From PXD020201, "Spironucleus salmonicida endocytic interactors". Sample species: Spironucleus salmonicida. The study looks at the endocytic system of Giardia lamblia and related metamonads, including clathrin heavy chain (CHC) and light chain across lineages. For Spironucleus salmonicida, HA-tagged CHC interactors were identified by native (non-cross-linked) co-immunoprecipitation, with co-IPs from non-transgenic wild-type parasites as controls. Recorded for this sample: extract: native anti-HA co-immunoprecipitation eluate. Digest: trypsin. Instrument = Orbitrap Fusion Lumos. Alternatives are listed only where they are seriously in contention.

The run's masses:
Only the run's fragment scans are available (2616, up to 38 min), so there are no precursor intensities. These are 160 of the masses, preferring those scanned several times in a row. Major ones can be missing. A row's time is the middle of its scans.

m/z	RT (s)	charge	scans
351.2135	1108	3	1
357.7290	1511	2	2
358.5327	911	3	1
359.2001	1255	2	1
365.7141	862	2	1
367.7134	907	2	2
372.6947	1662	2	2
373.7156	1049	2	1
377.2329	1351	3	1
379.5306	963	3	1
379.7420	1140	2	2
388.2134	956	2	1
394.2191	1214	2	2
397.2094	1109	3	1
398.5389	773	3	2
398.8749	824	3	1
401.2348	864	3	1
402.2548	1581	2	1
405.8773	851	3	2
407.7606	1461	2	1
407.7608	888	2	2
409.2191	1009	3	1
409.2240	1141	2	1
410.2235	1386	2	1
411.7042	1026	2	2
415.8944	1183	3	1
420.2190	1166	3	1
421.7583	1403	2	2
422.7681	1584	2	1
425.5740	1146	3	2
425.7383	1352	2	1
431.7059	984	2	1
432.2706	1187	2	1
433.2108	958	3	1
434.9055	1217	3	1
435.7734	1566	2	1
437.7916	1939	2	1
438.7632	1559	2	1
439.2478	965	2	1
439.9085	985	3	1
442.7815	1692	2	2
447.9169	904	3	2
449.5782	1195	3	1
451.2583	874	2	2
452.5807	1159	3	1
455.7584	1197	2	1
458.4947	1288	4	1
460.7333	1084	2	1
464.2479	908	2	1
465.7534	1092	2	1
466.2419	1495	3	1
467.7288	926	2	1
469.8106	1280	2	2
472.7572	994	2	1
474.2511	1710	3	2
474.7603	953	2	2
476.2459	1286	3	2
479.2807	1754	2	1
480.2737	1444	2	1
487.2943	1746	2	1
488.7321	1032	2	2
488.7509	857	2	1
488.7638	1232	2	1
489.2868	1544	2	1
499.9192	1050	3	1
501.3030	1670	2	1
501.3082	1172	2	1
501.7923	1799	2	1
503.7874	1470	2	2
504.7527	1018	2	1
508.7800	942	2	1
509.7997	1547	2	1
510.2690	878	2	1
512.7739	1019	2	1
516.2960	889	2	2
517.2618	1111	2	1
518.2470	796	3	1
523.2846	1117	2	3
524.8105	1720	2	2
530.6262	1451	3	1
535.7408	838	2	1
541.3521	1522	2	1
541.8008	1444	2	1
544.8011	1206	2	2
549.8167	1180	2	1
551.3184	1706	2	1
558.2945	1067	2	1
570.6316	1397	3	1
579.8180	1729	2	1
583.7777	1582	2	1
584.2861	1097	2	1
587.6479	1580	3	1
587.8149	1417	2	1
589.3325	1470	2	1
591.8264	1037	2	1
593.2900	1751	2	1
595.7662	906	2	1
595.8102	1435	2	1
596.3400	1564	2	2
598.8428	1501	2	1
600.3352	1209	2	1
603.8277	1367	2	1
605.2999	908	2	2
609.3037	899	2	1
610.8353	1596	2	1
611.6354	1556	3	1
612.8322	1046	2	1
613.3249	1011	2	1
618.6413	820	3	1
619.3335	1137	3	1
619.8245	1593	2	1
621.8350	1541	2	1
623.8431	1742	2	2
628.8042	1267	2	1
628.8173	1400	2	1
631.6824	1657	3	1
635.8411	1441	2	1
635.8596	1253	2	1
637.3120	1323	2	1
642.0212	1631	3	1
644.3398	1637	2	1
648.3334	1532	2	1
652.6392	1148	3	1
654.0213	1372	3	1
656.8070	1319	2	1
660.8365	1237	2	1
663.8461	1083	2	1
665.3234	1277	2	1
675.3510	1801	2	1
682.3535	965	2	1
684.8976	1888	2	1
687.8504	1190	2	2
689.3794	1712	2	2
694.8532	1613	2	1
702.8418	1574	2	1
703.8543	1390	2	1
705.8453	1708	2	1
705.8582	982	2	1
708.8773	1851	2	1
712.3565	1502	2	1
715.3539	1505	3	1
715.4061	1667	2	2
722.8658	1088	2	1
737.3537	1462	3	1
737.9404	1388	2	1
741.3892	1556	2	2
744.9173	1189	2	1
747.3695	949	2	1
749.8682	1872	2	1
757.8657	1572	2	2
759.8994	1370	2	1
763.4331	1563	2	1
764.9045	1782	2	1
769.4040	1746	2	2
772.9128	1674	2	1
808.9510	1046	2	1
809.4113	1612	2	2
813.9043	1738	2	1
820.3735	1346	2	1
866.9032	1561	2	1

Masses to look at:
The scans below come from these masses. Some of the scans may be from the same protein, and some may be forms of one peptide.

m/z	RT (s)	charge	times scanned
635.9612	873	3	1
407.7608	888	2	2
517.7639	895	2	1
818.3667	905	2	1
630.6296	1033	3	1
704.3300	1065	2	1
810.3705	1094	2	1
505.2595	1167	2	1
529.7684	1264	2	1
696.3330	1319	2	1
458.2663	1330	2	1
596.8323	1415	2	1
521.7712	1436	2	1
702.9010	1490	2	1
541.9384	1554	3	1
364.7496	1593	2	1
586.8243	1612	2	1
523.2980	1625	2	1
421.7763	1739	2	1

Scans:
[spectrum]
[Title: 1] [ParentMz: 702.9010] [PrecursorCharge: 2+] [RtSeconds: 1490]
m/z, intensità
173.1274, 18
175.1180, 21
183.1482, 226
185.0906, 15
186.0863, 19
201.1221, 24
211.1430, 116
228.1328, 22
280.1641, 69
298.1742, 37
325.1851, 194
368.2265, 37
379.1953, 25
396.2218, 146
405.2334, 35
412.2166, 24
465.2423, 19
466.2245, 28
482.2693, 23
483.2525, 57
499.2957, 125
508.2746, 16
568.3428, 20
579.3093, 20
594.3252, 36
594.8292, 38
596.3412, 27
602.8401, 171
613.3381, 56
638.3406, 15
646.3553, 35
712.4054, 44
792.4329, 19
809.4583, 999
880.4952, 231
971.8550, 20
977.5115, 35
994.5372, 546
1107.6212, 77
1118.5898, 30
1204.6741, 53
Candidates, best first:
* ISPINAPVNPNLR (confidence 99%)
Peak assignments: y_7 at 809.4583 | y_9 at 994.5372 | y_8 at 880.4952 | int(PI-CO) at 183.1482 | int(PIN) at 325.1851 | y_11^2 at 602.8401 | int(PINA) at 396.2218 | y_4 at 499.2957 | int(PI) at 211.1430 | y_10 at 1107.6212 | b_3-H2O at 280.1641 | y_5 at 613.3381 | y_11 at 1204.6741 | y_6 at 712.4054 | y_11-NH3^2 iso1 at 594.8292 | b_3 at 298.1742 | y_11-NH3^2 at 594.3252 | y_7^2 at 405.2334 | y_9-NH3 at 977.5115 | y_12^2 at 646.3553 | b_6 at 596.3412 | int(SPIN) at 412.2166 | b_2 at 201.1221 | y_4-NH3 at 482.2693 | int(IN) at 228.1328 | y_1 at 175.1180 | b_6-NH3 at 579.3093 | a_6 at 568.3428 | int(NA) at 186.0863 | y_7-NH3 at 792.4329 | a_2 at 173.1274 | b_5-NH3 at 508.2746 | int(SP) at 185.0906

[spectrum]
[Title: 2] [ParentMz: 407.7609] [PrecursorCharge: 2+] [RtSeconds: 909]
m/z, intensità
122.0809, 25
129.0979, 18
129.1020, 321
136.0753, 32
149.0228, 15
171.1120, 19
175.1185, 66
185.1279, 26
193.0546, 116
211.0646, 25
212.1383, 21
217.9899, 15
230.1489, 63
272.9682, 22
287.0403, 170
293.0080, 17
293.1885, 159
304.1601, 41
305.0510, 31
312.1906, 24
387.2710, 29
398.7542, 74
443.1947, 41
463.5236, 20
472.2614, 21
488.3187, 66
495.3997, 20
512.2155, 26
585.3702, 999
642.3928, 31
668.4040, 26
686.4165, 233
Candidates, best first:
* KTPTIVR (confidence 99%)
Peak assignments: y_5 at 585.3702 | y_6 at 686.4165 | y_5^2 at 293.1885 | prec-H2O^2 at 398.7542 | y_1 at 175.1185 | y_4 at 488.3187 | b_2 at 230.1489 | y_3 at 387.2710 | y_6-H2O at 668.4040 | b_6-NH3^2 at 312.1906 | b_2-H2O at 212.1383

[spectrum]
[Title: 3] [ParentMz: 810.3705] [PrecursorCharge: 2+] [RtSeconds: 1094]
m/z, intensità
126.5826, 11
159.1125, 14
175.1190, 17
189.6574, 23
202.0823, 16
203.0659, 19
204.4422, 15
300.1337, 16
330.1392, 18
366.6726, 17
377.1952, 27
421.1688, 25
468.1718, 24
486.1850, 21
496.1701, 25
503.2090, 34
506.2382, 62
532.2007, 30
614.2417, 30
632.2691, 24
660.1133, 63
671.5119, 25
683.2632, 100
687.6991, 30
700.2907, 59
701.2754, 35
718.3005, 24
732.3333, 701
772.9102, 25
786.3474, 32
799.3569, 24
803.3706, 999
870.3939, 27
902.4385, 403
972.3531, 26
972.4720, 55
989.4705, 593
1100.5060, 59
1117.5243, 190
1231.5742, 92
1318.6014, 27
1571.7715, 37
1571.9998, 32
Candidates, best first:
* VSDSNQSVAPEEMAR (confidence 99%)
Peak assignments: y_7 at 803.3706 | y_6 at 732.3333 | y_9 at 989.4705 | y_8 at 902.4385 | y_10 at 1117.5243 | y_11 at 1231.5742 | y_4 at 506.2382 | b_7-H2O at 700.2907 | y_10-NH3 at 1100.5060 | b_7-NH3 at 701.2754 | b_5 at 503.2090 | y_7-NH3 at 786.3474 | b_6-NH3 at 614.2417 | y_3 at 377.1952 | b_9-H2O at 870.3939 | y_12 at 1318.6014 | b_7 at 718.3005 | b_8-H2O at 799.3569 | b_5-NH3 at 486.1850 | int(SD) at 203.0659 | int(SNQ) at 330.1392 | y_1 at 175.1190 | int(SN) at 202.0823 | a_2 at 159.1125

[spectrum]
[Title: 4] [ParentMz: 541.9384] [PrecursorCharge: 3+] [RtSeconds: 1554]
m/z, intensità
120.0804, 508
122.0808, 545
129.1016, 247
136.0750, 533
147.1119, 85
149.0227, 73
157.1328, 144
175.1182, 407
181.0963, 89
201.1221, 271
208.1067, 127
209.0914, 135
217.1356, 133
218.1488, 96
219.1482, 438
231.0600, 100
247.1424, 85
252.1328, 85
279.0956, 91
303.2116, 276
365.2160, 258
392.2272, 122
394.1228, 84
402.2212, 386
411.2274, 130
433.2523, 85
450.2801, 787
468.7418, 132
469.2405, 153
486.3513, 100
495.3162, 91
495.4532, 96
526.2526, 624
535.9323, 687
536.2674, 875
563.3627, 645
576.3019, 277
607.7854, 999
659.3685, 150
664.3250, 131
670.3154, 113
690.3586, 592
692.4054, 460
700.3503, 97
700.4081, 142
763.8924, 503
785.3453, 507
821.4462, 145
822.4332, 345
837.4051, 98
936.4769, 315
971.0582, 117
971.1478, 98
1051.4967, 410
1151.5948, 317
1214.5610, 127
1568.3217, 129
Candidates, best first:
* QPALYDDEELFKR (confidence 99%)
Peak assignments: y_9^2 at 607.7854 | prec-H2O^3 iso1 at 536.2674 | y_3 at 450.2801 | prec-H2O^3 at 535.9323 | y_4 at 563.3627 | y_8^2 at 526.2526 | Y immonium at 136.0750 | F immonium at 120.0804 | b_7-H2O at 785.3453 | y_5 at 692.4054 | y_8 at 1051.4967 | y_1 at 175.1182 | y_6-H2O^2 at 402.2212 | y_7 at 936.4769 | y_2 at 303.2116 | y_7^2 iso1 at 469.2405 | y_6 at 821.4462 | b_2-NH3 at 209.0914 | y_7^2 at 468.7418 | y_10^2 at 664.3250 | y_6^2 at 411.2274 | b_2-H2O at 208.1067 | y_9 at 1214.5610 | b_4-H2O at 392.2272 | b_6-H2O at 670.3154 | int(DD) at 231.0600 | int(YD) at 279.0956 | y_3-NH3 at 433.2523 | int(YDD) at 394.1228

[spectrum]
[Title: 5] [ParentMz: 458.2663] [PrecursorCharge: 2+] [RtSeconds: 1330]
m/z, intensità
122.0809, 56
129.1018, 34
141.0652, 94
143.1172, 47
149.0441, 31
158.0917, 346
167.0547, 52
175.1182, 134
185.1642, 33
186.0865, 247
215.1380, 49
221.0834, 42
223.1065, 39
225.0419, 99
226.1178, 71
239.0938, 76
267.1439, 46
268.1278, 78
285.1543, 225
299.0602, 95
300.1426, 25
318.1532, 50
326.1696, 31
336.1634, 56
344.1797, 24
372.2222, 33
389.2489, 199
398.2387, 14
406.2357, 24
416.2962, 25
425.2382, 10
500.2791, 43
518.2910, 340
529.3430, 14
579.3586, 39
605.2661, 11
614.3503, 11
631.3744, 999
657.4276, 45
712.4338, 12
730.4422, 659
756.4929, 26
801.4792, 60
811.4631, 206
Candidates, best first:
* NAVLETIR (confidence 98%)
Peak assignments: y_5 at 631.3744 | y_6 at 730.4422 | a_2 at 158.0917 | y_4 at 518.2910 | b_2 at 186.0865 | b_3 at 285.1543 | y_3 at 389.2489 | y_1 at 175.1182 | b_3-NH3 at 268.1278 | y_7 at 801.4792 | int(TI) at 215.1380 | b_3-H2O at 267.1439 | y_4-H2O at 500.2791 | y_3-NH3 at 372.2222 | int(LET-H2O) at 326.1696 | int(LET) at 344.1797 | b_4 at 398.2387 | y_6-H2O at 712.4338 | y_5-NH3 at 614.3503

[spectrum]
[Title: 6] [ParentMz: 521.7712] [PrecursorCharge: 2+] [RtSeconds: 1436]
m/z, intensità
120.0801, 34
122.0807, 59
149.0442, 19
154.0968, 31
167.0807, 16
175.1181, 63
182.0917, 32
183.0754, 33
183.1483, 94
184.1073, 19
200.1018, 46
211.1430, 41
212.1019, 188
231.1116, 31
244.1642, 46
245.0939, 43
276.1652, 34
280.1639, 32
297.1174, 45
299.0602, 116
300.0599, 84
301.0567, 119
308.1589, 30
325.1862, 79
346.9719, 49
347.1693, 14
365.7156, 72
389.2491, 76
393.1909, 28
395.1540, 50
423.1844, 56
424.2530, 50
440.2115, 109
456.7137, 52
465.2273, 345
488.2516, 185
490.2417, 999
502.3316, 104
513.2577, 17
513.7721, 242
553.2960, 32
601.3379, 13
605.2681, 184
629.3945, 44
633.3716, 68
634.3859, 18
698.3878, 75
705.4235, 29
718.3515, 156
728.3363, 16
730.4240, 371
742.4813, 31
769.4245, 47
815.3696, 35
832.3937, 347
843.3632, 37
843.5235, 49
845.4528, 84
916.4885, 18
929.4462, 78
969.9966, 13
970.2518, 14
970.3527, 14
Candidates, best first:
* LPNIDPSMR (confidence 99%)
Peak assignments: y_4 at 490.2417 | y_7 at 832.3937 | y_8^2 at 465.2273 | int(PN) at 212.1019 | y_5 at 605.2681 | y_6 at 718.3515 | int(PNID) at 440.2115 | a_2 at 183.1483 | b_3 at 325.1862 | y_8 at 929.4462 | y_1 at 175.1181 | y_8-NH3^2 at 456.7137 | b_2 at 211.1430 | y_7-NH3 at 815.3696 | b_5 at 553.2960 | b_3-NH3 at 308.1589 | y_3 at 393.1909 | int(PN-CO) at 184.1073 | prec-NH3^2 at 513.2577

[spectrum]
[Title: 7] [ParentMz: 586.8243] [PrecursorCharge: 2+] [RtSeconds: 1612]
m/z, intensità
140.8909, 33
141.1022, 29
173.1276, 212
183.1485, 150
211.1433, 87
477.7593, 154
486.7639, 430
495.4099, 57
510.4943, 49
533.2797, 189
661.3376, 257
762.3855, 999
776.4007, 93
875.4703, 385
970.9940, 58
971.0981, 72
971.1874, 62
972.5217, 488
Candidates, best first:
* SLPLTQFNPR (confidence 99%)
Peak assignments: y_6 at 762.3855 | y_8 at 972.5217 | y_8^2 at 486.7639 | y_7 at 875.4703 | y_5 at 661.3376 | a_2 at 173.1276 | y_4 at 533.2797 | y_8-H2O^2 at 477.7593 | int(LP-CO) at 183.1485 | int(LP) at 211.1433

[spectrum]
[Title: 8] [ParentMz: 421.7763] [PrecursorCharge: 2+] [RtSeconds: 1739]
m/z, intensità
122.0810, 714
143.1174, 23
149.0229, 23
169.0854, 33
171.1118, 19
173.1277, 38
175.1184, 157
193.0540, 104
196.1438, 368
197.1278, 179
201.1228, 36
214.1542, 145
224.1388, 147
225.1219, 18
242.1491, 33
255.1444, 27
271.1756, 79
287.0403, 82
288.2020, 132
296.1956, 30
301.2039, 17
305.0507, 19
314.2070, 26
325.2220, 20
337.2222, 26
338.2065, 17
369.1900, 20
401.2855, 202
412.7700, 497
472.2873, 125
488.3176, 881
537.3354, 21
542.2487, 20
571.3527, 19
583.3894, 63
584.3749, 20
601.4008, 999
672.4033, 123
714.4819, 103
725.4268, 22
Candidates, best first:
* QLLSLIR (confidence 99%)
Peak assignments: y_5 at 601.4008 | y_4 at 488.3176 | prec-H2O^2 at 412.7700 | y_3 at 401.2855 | y_1 at 175.1184 | b_2-H2O at 224.1388 | a_2 at 214.1542 | y_2 at 288.2020 | y_6 at 714.4819 | y_2-NH3 at 271.1756 | y_5-H2O at 583.3894 | int(LS-CO) at 173.1277 | int(LS) at 201.1228 | b_2 at 242.1491 | int(LLS-H2O) at 296.1956 | int(LLS) at 314.2070 | b_3-H2O at 337.2222 | b_5-H2O at 537.3354 | y_5-NH3 at 584.3749 | b_2-NH3 at 225.1219 | y_5^2 at 301.2039 | b_3-NH3 at 338.2065

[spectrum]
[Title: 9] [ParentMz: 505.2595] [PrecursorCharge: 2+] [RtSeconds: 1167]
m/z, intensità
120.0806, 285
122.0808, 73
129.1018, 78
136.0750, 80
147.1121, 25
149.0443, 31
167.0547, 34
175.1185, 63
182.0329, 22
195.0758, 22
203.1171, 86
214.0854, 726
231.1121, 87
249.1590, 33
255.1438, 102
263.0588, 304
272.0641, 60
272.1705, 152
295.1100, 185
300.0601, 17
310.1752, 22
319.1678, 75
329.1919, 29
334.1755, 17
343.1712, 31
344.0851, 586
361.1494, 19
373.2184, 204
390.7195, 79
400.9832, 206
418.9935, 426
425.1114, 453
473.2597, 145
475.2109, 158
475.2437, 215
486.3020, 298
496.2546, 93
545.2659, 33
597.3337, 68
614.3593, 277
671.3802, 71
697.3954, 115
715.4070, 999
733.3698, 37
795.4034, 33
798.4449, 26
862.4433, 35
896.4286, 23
Candidates, best first:
* FM[Oxidation]TQITPR (confidence 99%)
Peak assignments: y_6 at 715.4070 | y_4 at 486.3020 | F immonium at 120.0806 | y_5 at 614.3593 | y_3 at 373.2184 | b_2 at 295.1100 | y_2 at 272.1705 | prec-CH4SO^2 at 473.2597 | y_6-H2O at 697.3954 | y_2-NH3 at 255.1438 | prec-H2O^2 at 496.2546 | b_2-CH4SO at 231.1121 | y_5-NH3 at 597.3337 | y_1 at 175.1185 | y_7 at 862.4433 | y_7-CH4SO at 798.4449

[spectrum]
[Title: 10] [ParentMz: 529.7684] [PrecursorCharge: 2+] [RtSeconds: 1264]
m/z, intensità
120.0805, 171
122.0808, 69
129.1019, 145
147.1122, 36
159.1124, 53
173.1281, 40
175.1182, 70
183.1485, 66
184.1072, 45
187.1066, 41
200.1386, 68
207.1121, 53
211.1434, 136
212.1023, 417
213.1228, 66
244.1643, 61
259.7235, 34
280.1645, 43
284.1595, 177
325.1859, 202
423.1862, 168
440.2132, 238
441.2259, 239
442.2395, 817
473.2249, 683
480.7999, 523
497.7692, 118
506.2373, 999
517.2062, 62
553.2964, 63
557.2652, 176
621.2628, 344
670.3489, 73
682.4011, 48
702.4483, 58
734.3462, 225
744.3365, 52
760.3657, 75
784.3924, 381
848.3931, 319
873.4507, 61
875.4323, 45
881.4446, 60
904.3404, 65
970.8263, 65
Compared with scan 6, this peptide measures about 15.99 Da heavier. Recurring here: scan 6's b_2, b_3, b_5 and y_1. Moved by the same mass, divided by the ion's charge: scan 6's y_4 to 506.2373, y_5 to 621.2628, y_6 to 734.3462, y_7 to 848.3931, y_8^2 to 473.2249.
Candidates, best first:
* LPNIDPSM[Oxidation]R (confidence 99%)
Peak assignments: y_4 at 506.2373 | y_4-CH4SO at 442.2395 | y_8^2 at 473.2249 | y_7-CH4SO at 784.3924 | y_5 at 621.2628 | y_7 at 848.3931 | y_8-CH4SO^2 at 441.2259 | int(PNID) at 440.2132 | y_6 at 734.3462 | b_3 at 325.1859 | y_5-CH4SO at 557.2652 | b_2 at 211.1434 | prec-CH4SO^2 at 497.7692 | y_6-CH4SO at 670.3489 | y_1 at 175.1182 | a_2 at 183.1485 | b_5 at 553.2964 | y_8-CH4SO at 881.4446

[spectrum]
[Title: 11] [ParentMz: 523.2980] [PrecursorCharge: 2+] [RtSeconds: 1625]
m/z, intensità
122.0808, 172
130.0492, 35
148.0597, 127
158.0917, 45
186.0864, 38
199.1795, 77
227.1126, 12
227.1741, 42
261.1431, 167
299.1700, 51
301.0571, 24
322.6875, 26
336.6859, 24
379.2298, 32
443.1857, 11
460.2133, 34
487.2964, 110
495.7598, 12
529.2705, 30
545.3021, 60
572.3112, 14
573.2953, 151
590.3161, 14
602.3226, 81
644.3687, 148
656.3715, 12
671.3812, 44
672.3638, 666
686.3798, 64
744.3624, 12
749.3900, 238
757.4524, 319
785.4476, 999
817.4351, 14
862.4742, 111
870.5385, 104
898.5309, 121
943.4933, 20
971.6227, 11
Candidates, best first:
* SRDTIVLIE (confidence 99%)
Peak assignments: b_7 at 785.4476 | b_6 at 672.3638 | a_7 at 757.4524 | y_2 at 261.1431 | b_5 at 573.2953 | a_6 at 644.3687 | y_1 at 148.0597 | b_8 at 898.5309 | a_8 at 870.5385 | int(LI-CO) at 199.1795 | a_5 at 545.3021 | int(LI) at 227.1741 | y_1-H2O at 130.0492 | b_4 at 460.2133 | b_6^2 at 336.6859 | b_2-NH3 at 227.1126 | b_4-NH3 at 443.1857
Likely also present: NAIFDGLAAR [z=2] - b_2 at 186.0864 | b_3 at 299.1700 | y_5 at 487.2964 | y_6 at 602.3226 | y_7 at 749.3900 | y_8 at 862.4742

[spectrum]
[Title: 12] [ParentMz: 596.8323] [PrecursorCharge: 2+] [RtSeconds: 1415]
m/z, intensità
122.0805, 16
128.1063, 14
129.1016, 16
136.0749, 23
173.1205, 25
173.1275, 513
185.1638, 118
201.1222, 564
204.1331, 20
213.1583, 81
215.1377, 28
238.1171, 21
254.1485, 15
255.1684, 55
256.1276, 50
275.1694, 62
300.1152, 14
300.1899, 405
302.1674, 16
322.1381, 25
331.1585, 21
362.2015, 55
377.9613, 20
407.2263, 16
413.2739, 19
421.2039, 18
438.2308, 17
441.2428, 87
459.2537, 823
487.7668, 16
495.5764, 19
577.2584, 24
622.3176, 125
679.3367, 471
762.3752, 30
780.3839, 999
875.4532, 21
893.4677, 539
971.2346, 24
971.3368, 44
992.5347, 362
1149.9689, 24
Candidates, best first:
* SIVITGYPSAGK (confidence 99%)
Peak assignments: y_8 at 780.3839 | y_5 at 459.2537 | b_2 at 201.1222 | y_9 at 893.4677 | a_2 at 173.1275 | y_7 at 679.3367 | b_3 at 300.1899 | y_10 at 992.5347 | y_6 at 622.3176 | int(IV-CO) at 185.1638 | y_5-H2O at 441.2428 | int(IV) at 213.1583 | y_3 at 275.1694 | y_4 at 362.2015 | int(PSA) at 256.1276 | y_8-H2O at 762.3752 | int(IT) at 215.1377 | int(TGY) at 322.1381 | Y immonium at 136.0749 | y_9-H2O at 875.4532 | int(PSA-H2O) at 238.1171 | y_2 at 204.1331 | b_4 at 413.2739 | y_9-H2O^2 at 438.2308 | y_10-H2O^2 at 487.7668 | y_1-H2O at 129.1016

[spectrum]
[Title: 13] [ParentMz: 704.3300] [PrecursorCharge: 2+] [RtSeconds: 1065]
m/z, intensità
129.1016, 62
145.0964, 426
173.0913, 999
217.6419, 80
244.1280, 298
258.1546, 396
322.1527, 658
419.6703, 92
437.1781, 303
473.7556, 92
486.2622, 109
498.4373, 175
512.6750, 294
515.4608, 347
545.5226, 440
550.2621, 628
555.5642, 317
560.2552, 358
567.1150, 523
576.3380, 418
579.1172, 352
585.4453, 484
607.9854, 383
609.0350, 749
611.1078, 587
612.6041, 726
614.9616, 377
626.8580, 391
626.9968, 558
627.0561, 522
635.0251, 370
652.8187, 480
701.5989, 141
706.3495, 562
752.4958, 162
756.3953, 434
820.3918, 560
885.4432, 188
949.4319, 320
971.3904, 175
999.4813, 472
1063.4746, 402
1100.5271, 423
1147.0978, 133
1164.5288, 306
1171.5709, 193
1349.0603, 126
Candidates, best first:
* TAATNENGVLDM[Oxidation]R (confidence 99%)
Peak assignments: b_2 at 173.0913 | y_2 at 322.1527 | y_4 at 550.2621 | y_6 at 706.3495 | y_7 at 820.3918 | y_9-CH4SO at 999.4813 | y_7-CH4SO at 756.3953 | a_2 at 145.0964 | y_10-CH4SO at 1100.5271 | y_9 at 1063.4746 | y_2-CH4SO at 258.1546 | y_8 at 949.4319 | y_10 at 1164.5288 | y_3 at 437.1781 | b_3 at 244.1280 | y_4-CH4SO at 486.2622

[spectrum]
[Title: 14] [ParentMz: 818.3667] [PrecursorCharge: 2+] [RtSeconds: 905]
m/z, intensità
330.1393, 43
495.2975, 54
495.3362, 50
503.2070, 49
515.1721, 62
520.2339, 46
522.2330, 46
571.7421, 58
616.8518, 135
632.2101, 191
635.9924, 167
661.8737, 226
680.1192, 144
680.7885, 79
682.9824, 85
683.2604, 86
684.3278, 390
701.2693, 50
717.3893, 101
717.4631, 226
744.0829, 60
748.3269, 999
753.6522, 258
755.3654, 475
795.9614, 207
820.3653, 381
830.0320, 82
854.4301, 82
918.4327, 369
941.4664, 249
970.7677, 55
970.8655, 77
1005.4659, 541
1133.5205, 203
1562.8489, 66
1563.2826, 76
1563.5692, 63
Relative to scan 3, this peptide measures about 15.99 Da heavier. Recurring here: scan 3's b_5. Moved by the same mass: scan 3's y_4 to 522.2330, y_6 to 748.3269, y_8 to 918.4327, y_9 to 1005.4659, y_10 to 1133.5205.
Candidates, best first:
* VSDSNQSVAPEEM[Oxidation]AR (confidence 90%)
Peak assignments: y_6 at 748.3269 | y_9 at 1005.4659 | y_7-CH4SO at 755.3654 | y_6-CH4SO at 684.3278 | y_8 at 918.4327 | y_9-CH4SO at 941.4664 | y_10 at 1133.5205 | y_8-CH4SO at 854.4301 | b_7-NH3 at 701.2693 | b_5 at 503.2070 | y_4 at 522.2330 | int(SNQ) at 330.1393

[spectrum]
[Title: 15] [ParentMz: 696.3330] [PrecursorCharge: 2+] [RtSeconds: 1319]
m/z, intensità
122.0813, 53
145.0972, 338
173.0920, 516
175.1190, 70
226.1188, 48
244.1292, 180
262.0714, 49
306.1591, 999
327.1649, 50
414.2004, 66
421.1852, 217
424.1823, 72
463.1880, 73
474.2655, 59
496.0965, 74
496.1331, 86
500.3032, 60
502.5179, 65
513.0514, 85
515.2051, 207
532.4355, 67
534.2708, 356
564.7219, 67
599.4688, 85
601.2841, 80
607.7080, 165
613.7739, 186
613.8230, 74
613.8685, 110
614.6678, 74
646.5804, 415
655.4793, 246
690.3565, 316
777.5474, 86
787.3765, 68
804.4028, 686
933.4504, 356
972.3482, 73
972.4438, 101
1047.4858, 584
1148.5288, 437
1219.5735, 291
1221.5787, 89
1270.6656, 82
Compared with scan 13, the neutral mass is about 15.99 Da lighter. Recurring here: scan 13's b_2 and b_3. Shifted by that mass: scan 13's y_2 to 306.1591, y_3 to 421.1852, y_4 to 534.2708, y_6 to 690.3565, y_7 to 804.4028.
Candidates, best first:
* TAATNENGVLDMR (confidence 99%)
Peak assignments: y_2 at 306.1591 | y_7 at 804.4028 | y_9 at 1047.4858 | b_2 at 173.0920 | y_10 at 1148.5288 | y_4 at 534.2708 | y_8 at 933.4504 | a_2 at 145.0972 | y_6 at 690.3565 | y_11 at 1219.5735 | y_3 at 421.1852 | b_3 at 244.1292 | y_11-H2O^2 at 601.2841 | y_1 at 175.1190 | y_7-NH3 at 787.3765 | b_4-H2O at 327.1649 | b_3-H2O at 226.1188

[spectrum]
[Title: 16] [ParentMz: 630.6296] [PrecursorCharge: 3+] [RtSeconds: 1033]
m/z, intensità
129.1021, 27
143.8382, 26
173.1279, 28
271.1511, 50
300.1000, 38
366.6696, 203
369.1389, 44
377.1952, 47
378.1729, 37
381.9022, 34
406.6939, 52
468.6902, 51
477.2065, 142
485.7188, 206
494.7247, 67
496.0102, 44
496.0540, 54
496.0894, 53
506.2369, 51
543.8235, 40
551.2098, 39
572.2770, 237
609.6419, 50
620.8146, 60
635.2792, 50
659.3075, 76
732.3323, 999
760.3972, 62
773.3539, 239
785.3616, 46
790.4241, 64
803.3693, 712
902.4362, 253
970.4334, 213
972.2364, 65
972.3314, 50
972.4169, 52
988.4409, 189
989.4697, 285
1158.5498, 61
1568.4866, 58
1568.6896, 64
Compared with scan 3, this peptide measures about 270.14 Da heavier. Recurring here: that scan's y_3, y_4, y_6, y_7, y_8 and y_9. Moved by the same mass: that scan's b_5 to 773.3539 (b_7 here), b_7 to 988.4409 (b_9 here).
Candidates, best first:
* NRVSDSNQSVAPEEMAR (confidence 99%)
Peak assignments: y_6 at 732.3323 | y_7 at 803.3693 | y_9 at 989.4697 | y_8 at 902.4362 | b_7 at 773.3539 | b_5 at 572.2770 | b_9-H2O at 970.4334 | b_9-H2O^2 at 485.7188 | y_6^2 at 366.6696 | b_9 at 988.4409 | b_6 at 659.3075 | b_9^2 at 494.7247 | b_11 at 1158.5498 | y_4 at 506.2369 | b_2 at 271.1511 | y_5 at 635.2792 | y_3 at 377.1952 | y_7-H2O at 785.3616 | b_7-H2O^2 at 378.1729

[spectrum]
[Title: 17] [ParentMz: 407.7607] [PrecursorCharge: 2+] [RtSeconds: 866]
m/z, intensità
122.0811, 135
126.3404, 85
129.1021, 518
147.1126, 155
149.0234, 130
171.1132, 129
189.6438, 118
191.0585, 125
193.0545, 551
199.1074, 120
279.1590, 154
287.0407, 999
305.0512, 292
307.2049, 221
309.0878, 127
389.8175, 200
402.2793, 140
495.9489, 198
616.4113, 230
Candidates, best first: no peptide assigned

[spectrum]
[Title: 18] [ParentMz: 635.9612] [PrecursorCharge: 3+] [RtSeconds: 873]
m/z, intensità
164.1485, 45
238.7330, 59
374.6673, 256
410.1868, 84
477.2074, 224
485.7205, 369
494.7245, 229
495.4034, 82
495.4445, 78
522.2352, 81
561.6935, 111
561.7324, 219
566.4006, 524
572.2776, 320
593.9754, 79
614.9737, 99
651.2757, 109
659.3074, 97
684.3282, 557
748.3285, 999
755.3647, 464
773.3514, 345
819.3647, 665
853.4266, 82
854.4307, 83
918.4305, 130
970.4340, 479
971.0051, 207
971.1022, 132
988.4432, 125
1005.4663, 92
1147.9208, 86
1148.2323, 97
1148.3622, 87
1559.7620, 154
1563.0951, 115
Against scan 16, the neutral mass is about 15.99 Da heavier. Recurring here: that scan's b_5, b_6, b_7, b_9 and b_9^2. Shifted by that mass, divided by the ion's charge: scan 16's y_4 to 522.2352, y_5 to 651.2757, y_6 to 748.3285, y_6^2 to 374.6673, y_7 to 819.3647.
Candidates, best first:
* NRVSDSNQSVAPEEM[Oxidation]AR (confidence 99%)
Peak assignments: y_6 at 748.3285 | y_7 at 819.3647 | y_6-CH4SO at 684.3282 | b_9-H2O at 970.4340 | y_7-CH4SO at 755.3647 | b_9-H2O^2 at 485.7205 | b_7 at 773.3514 | b_5 at 572.2776 | y_6^2 at 374.6673 | b_9^2 at 494.7245 | y_8 at 918.4305 | b_9 at 988.4432 | y_5 at 651.2757 | b_6 at 659.3074 | y_9 at 1005.4663 | y_7^2 at 410.1868 | y_8-CH4SO at 854.4307 | y_4 at 522.2352

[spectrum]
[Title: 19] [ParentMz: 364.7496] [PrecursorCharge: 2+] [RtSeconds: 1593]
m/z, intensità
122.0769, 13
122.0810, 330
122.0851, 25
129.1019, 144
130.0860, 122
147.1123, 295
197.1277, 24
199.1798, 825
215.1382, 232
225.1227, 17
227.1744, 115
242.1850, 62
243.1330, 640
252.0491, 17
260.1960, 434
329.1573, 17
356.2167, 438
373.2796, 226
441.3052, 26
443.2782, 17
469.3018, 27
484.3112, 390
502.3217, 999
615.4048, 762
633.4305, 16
Candidates, best first: no reliable match

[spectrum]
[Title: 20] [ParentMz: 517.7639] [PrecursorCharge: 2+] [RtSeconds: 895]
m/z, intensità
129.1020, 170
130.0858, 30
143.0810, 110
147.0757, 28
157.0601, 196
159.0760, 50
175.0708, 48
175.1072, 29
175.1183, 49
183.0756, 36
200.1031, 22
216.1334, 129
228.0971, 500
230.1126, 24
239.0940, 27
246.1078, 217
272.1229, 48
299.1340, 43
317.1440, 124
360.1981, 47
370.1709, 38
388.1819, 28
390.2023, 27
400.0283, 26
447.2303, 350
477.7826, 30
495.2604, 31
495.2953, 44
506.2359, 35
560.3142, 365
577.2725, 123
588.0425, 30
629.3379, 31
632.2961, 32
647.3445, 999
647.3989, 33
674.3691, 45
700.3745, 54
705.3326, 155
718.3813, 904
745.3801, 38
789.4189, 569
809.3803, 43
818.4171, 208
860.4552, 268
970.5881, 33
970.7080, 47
Candidates, best first:
* SSAAASISNAR (confidence 99%)
Peak assignments: y_6 at 647.3445 | y_7 at 718.3813 | y_8 at 789.4189 | b_3-H2O at 228.0971 | y_5 at 560.3142 | y_4 at 447.2303 | y_9 at 860.4552 | b_3 at 246.1078 | b_2-H2O at 157.0601 | b_4 at 317.1440 | int(AA) at 143.0810 | y_7-H2O at 700.3745 | int(SA) at 159.0760 | y_1 at 175.1183 | b_2 at 175.0708 | y_3 at 360.1981 | b_4-H2O at 299.1340 | b_5-H2O at 370.1709 | y_6-H2O at 629.3379 | b_5 at 388.1819 | a_2 at 147.0757 | int(SAA) at 230.1126

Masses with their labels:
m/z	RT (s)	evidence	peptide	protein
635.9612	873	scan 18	NRVSDSNQSVAPEEM[Oxidation]AR	Nucleolar GTP-binding protein 1 (V6M061)
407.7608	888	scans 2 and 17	KTPTIVR	Nucleolar GTP-binding protein 1 (V6M061)
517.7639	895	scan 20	SSAAASISNAR	Uncharacterized protein (V6LM30)
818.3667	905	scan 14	VSDSNQSVAPEEM[Oxidation]AR	Nucleolar GTP-binding protein 1 (V6M061)
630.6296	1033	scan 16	NRVSDSNQSVAPEEMAR	Nucleolar GTP-binding protein 1 (V6M061)
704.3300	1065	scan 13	TAATNENGVLDM[Oxidation]R	DNA replication licensing factor MCM4 (V6LC66)
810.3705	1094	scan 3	VSDSNQSVAPEEMAR	Nucleolar GTP-binding protein 1 (V6M061)
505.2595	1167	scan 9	FM[Oxidation]TQITPR	DNA replication licensing factor MCM4 (V6LC66)
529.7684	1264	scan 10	LPNIDPSM[Oxidation]R	Nucleolar GTP-binding protein 1 (V6M061)
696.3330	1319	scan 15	TAATNENGVLDMR	DNA replication licensing factor MCM4 (V6LC66)
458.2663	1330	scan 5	NAVLETIR	Nucleolar GTP-binding protein 1 (V6M061)
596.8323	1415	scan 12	SIVITGYPSAGK	Nucleolar GTP-binding protein 1 (V6M061)
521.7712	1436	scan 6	LPNIDPSMR	Nucleolar GTP-binding protein 1 (V6M061)
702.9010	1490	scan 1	ISPINAPVNPNLR	DNA replication licensing factor MCM4 (V6LC66)
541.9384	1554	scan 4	QPALYDDEELFKR	Nucleolar GTP-binding protein 1 (V6M061)
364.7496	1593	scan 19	unknown	-
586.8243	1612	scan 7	SLPLTQFNPR	Uncharacterized protein (V6LM30)
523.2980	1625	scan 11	SRDTIVLIE	DNA replication licensing factor MCM4 (V6LC66)
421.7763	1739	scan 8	QLLSLIR	DNA replication licensing factor MCM4 (V6LC66)

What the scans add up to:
- Scans 1, 8, 9, 11, 13 and 15: 5 peptides of DNA replication licensing factor MCM4 (SS50377_18369, V6LC66). These scans cover residues 161-173, 429-436, 638-644, 676-688 and 751-759 of its 759 residues.
- Scans 2, 3, 4, 5, 6, 10, 12, 14, 16 and 18: 7 peptides of Nucleolar GTP-binding protein 1 (SS50377_13320, V6M061). These scans cover residues 29-35, 161-181, 520-532, 547-554 and 614-630 of its 645 residues.
- Scans 7 and 20: 2 peptides of Uncharacterized protein (SS50377_14313, V6LM30). These scans cover residues 143-152 and 182-192 of its 623 residues.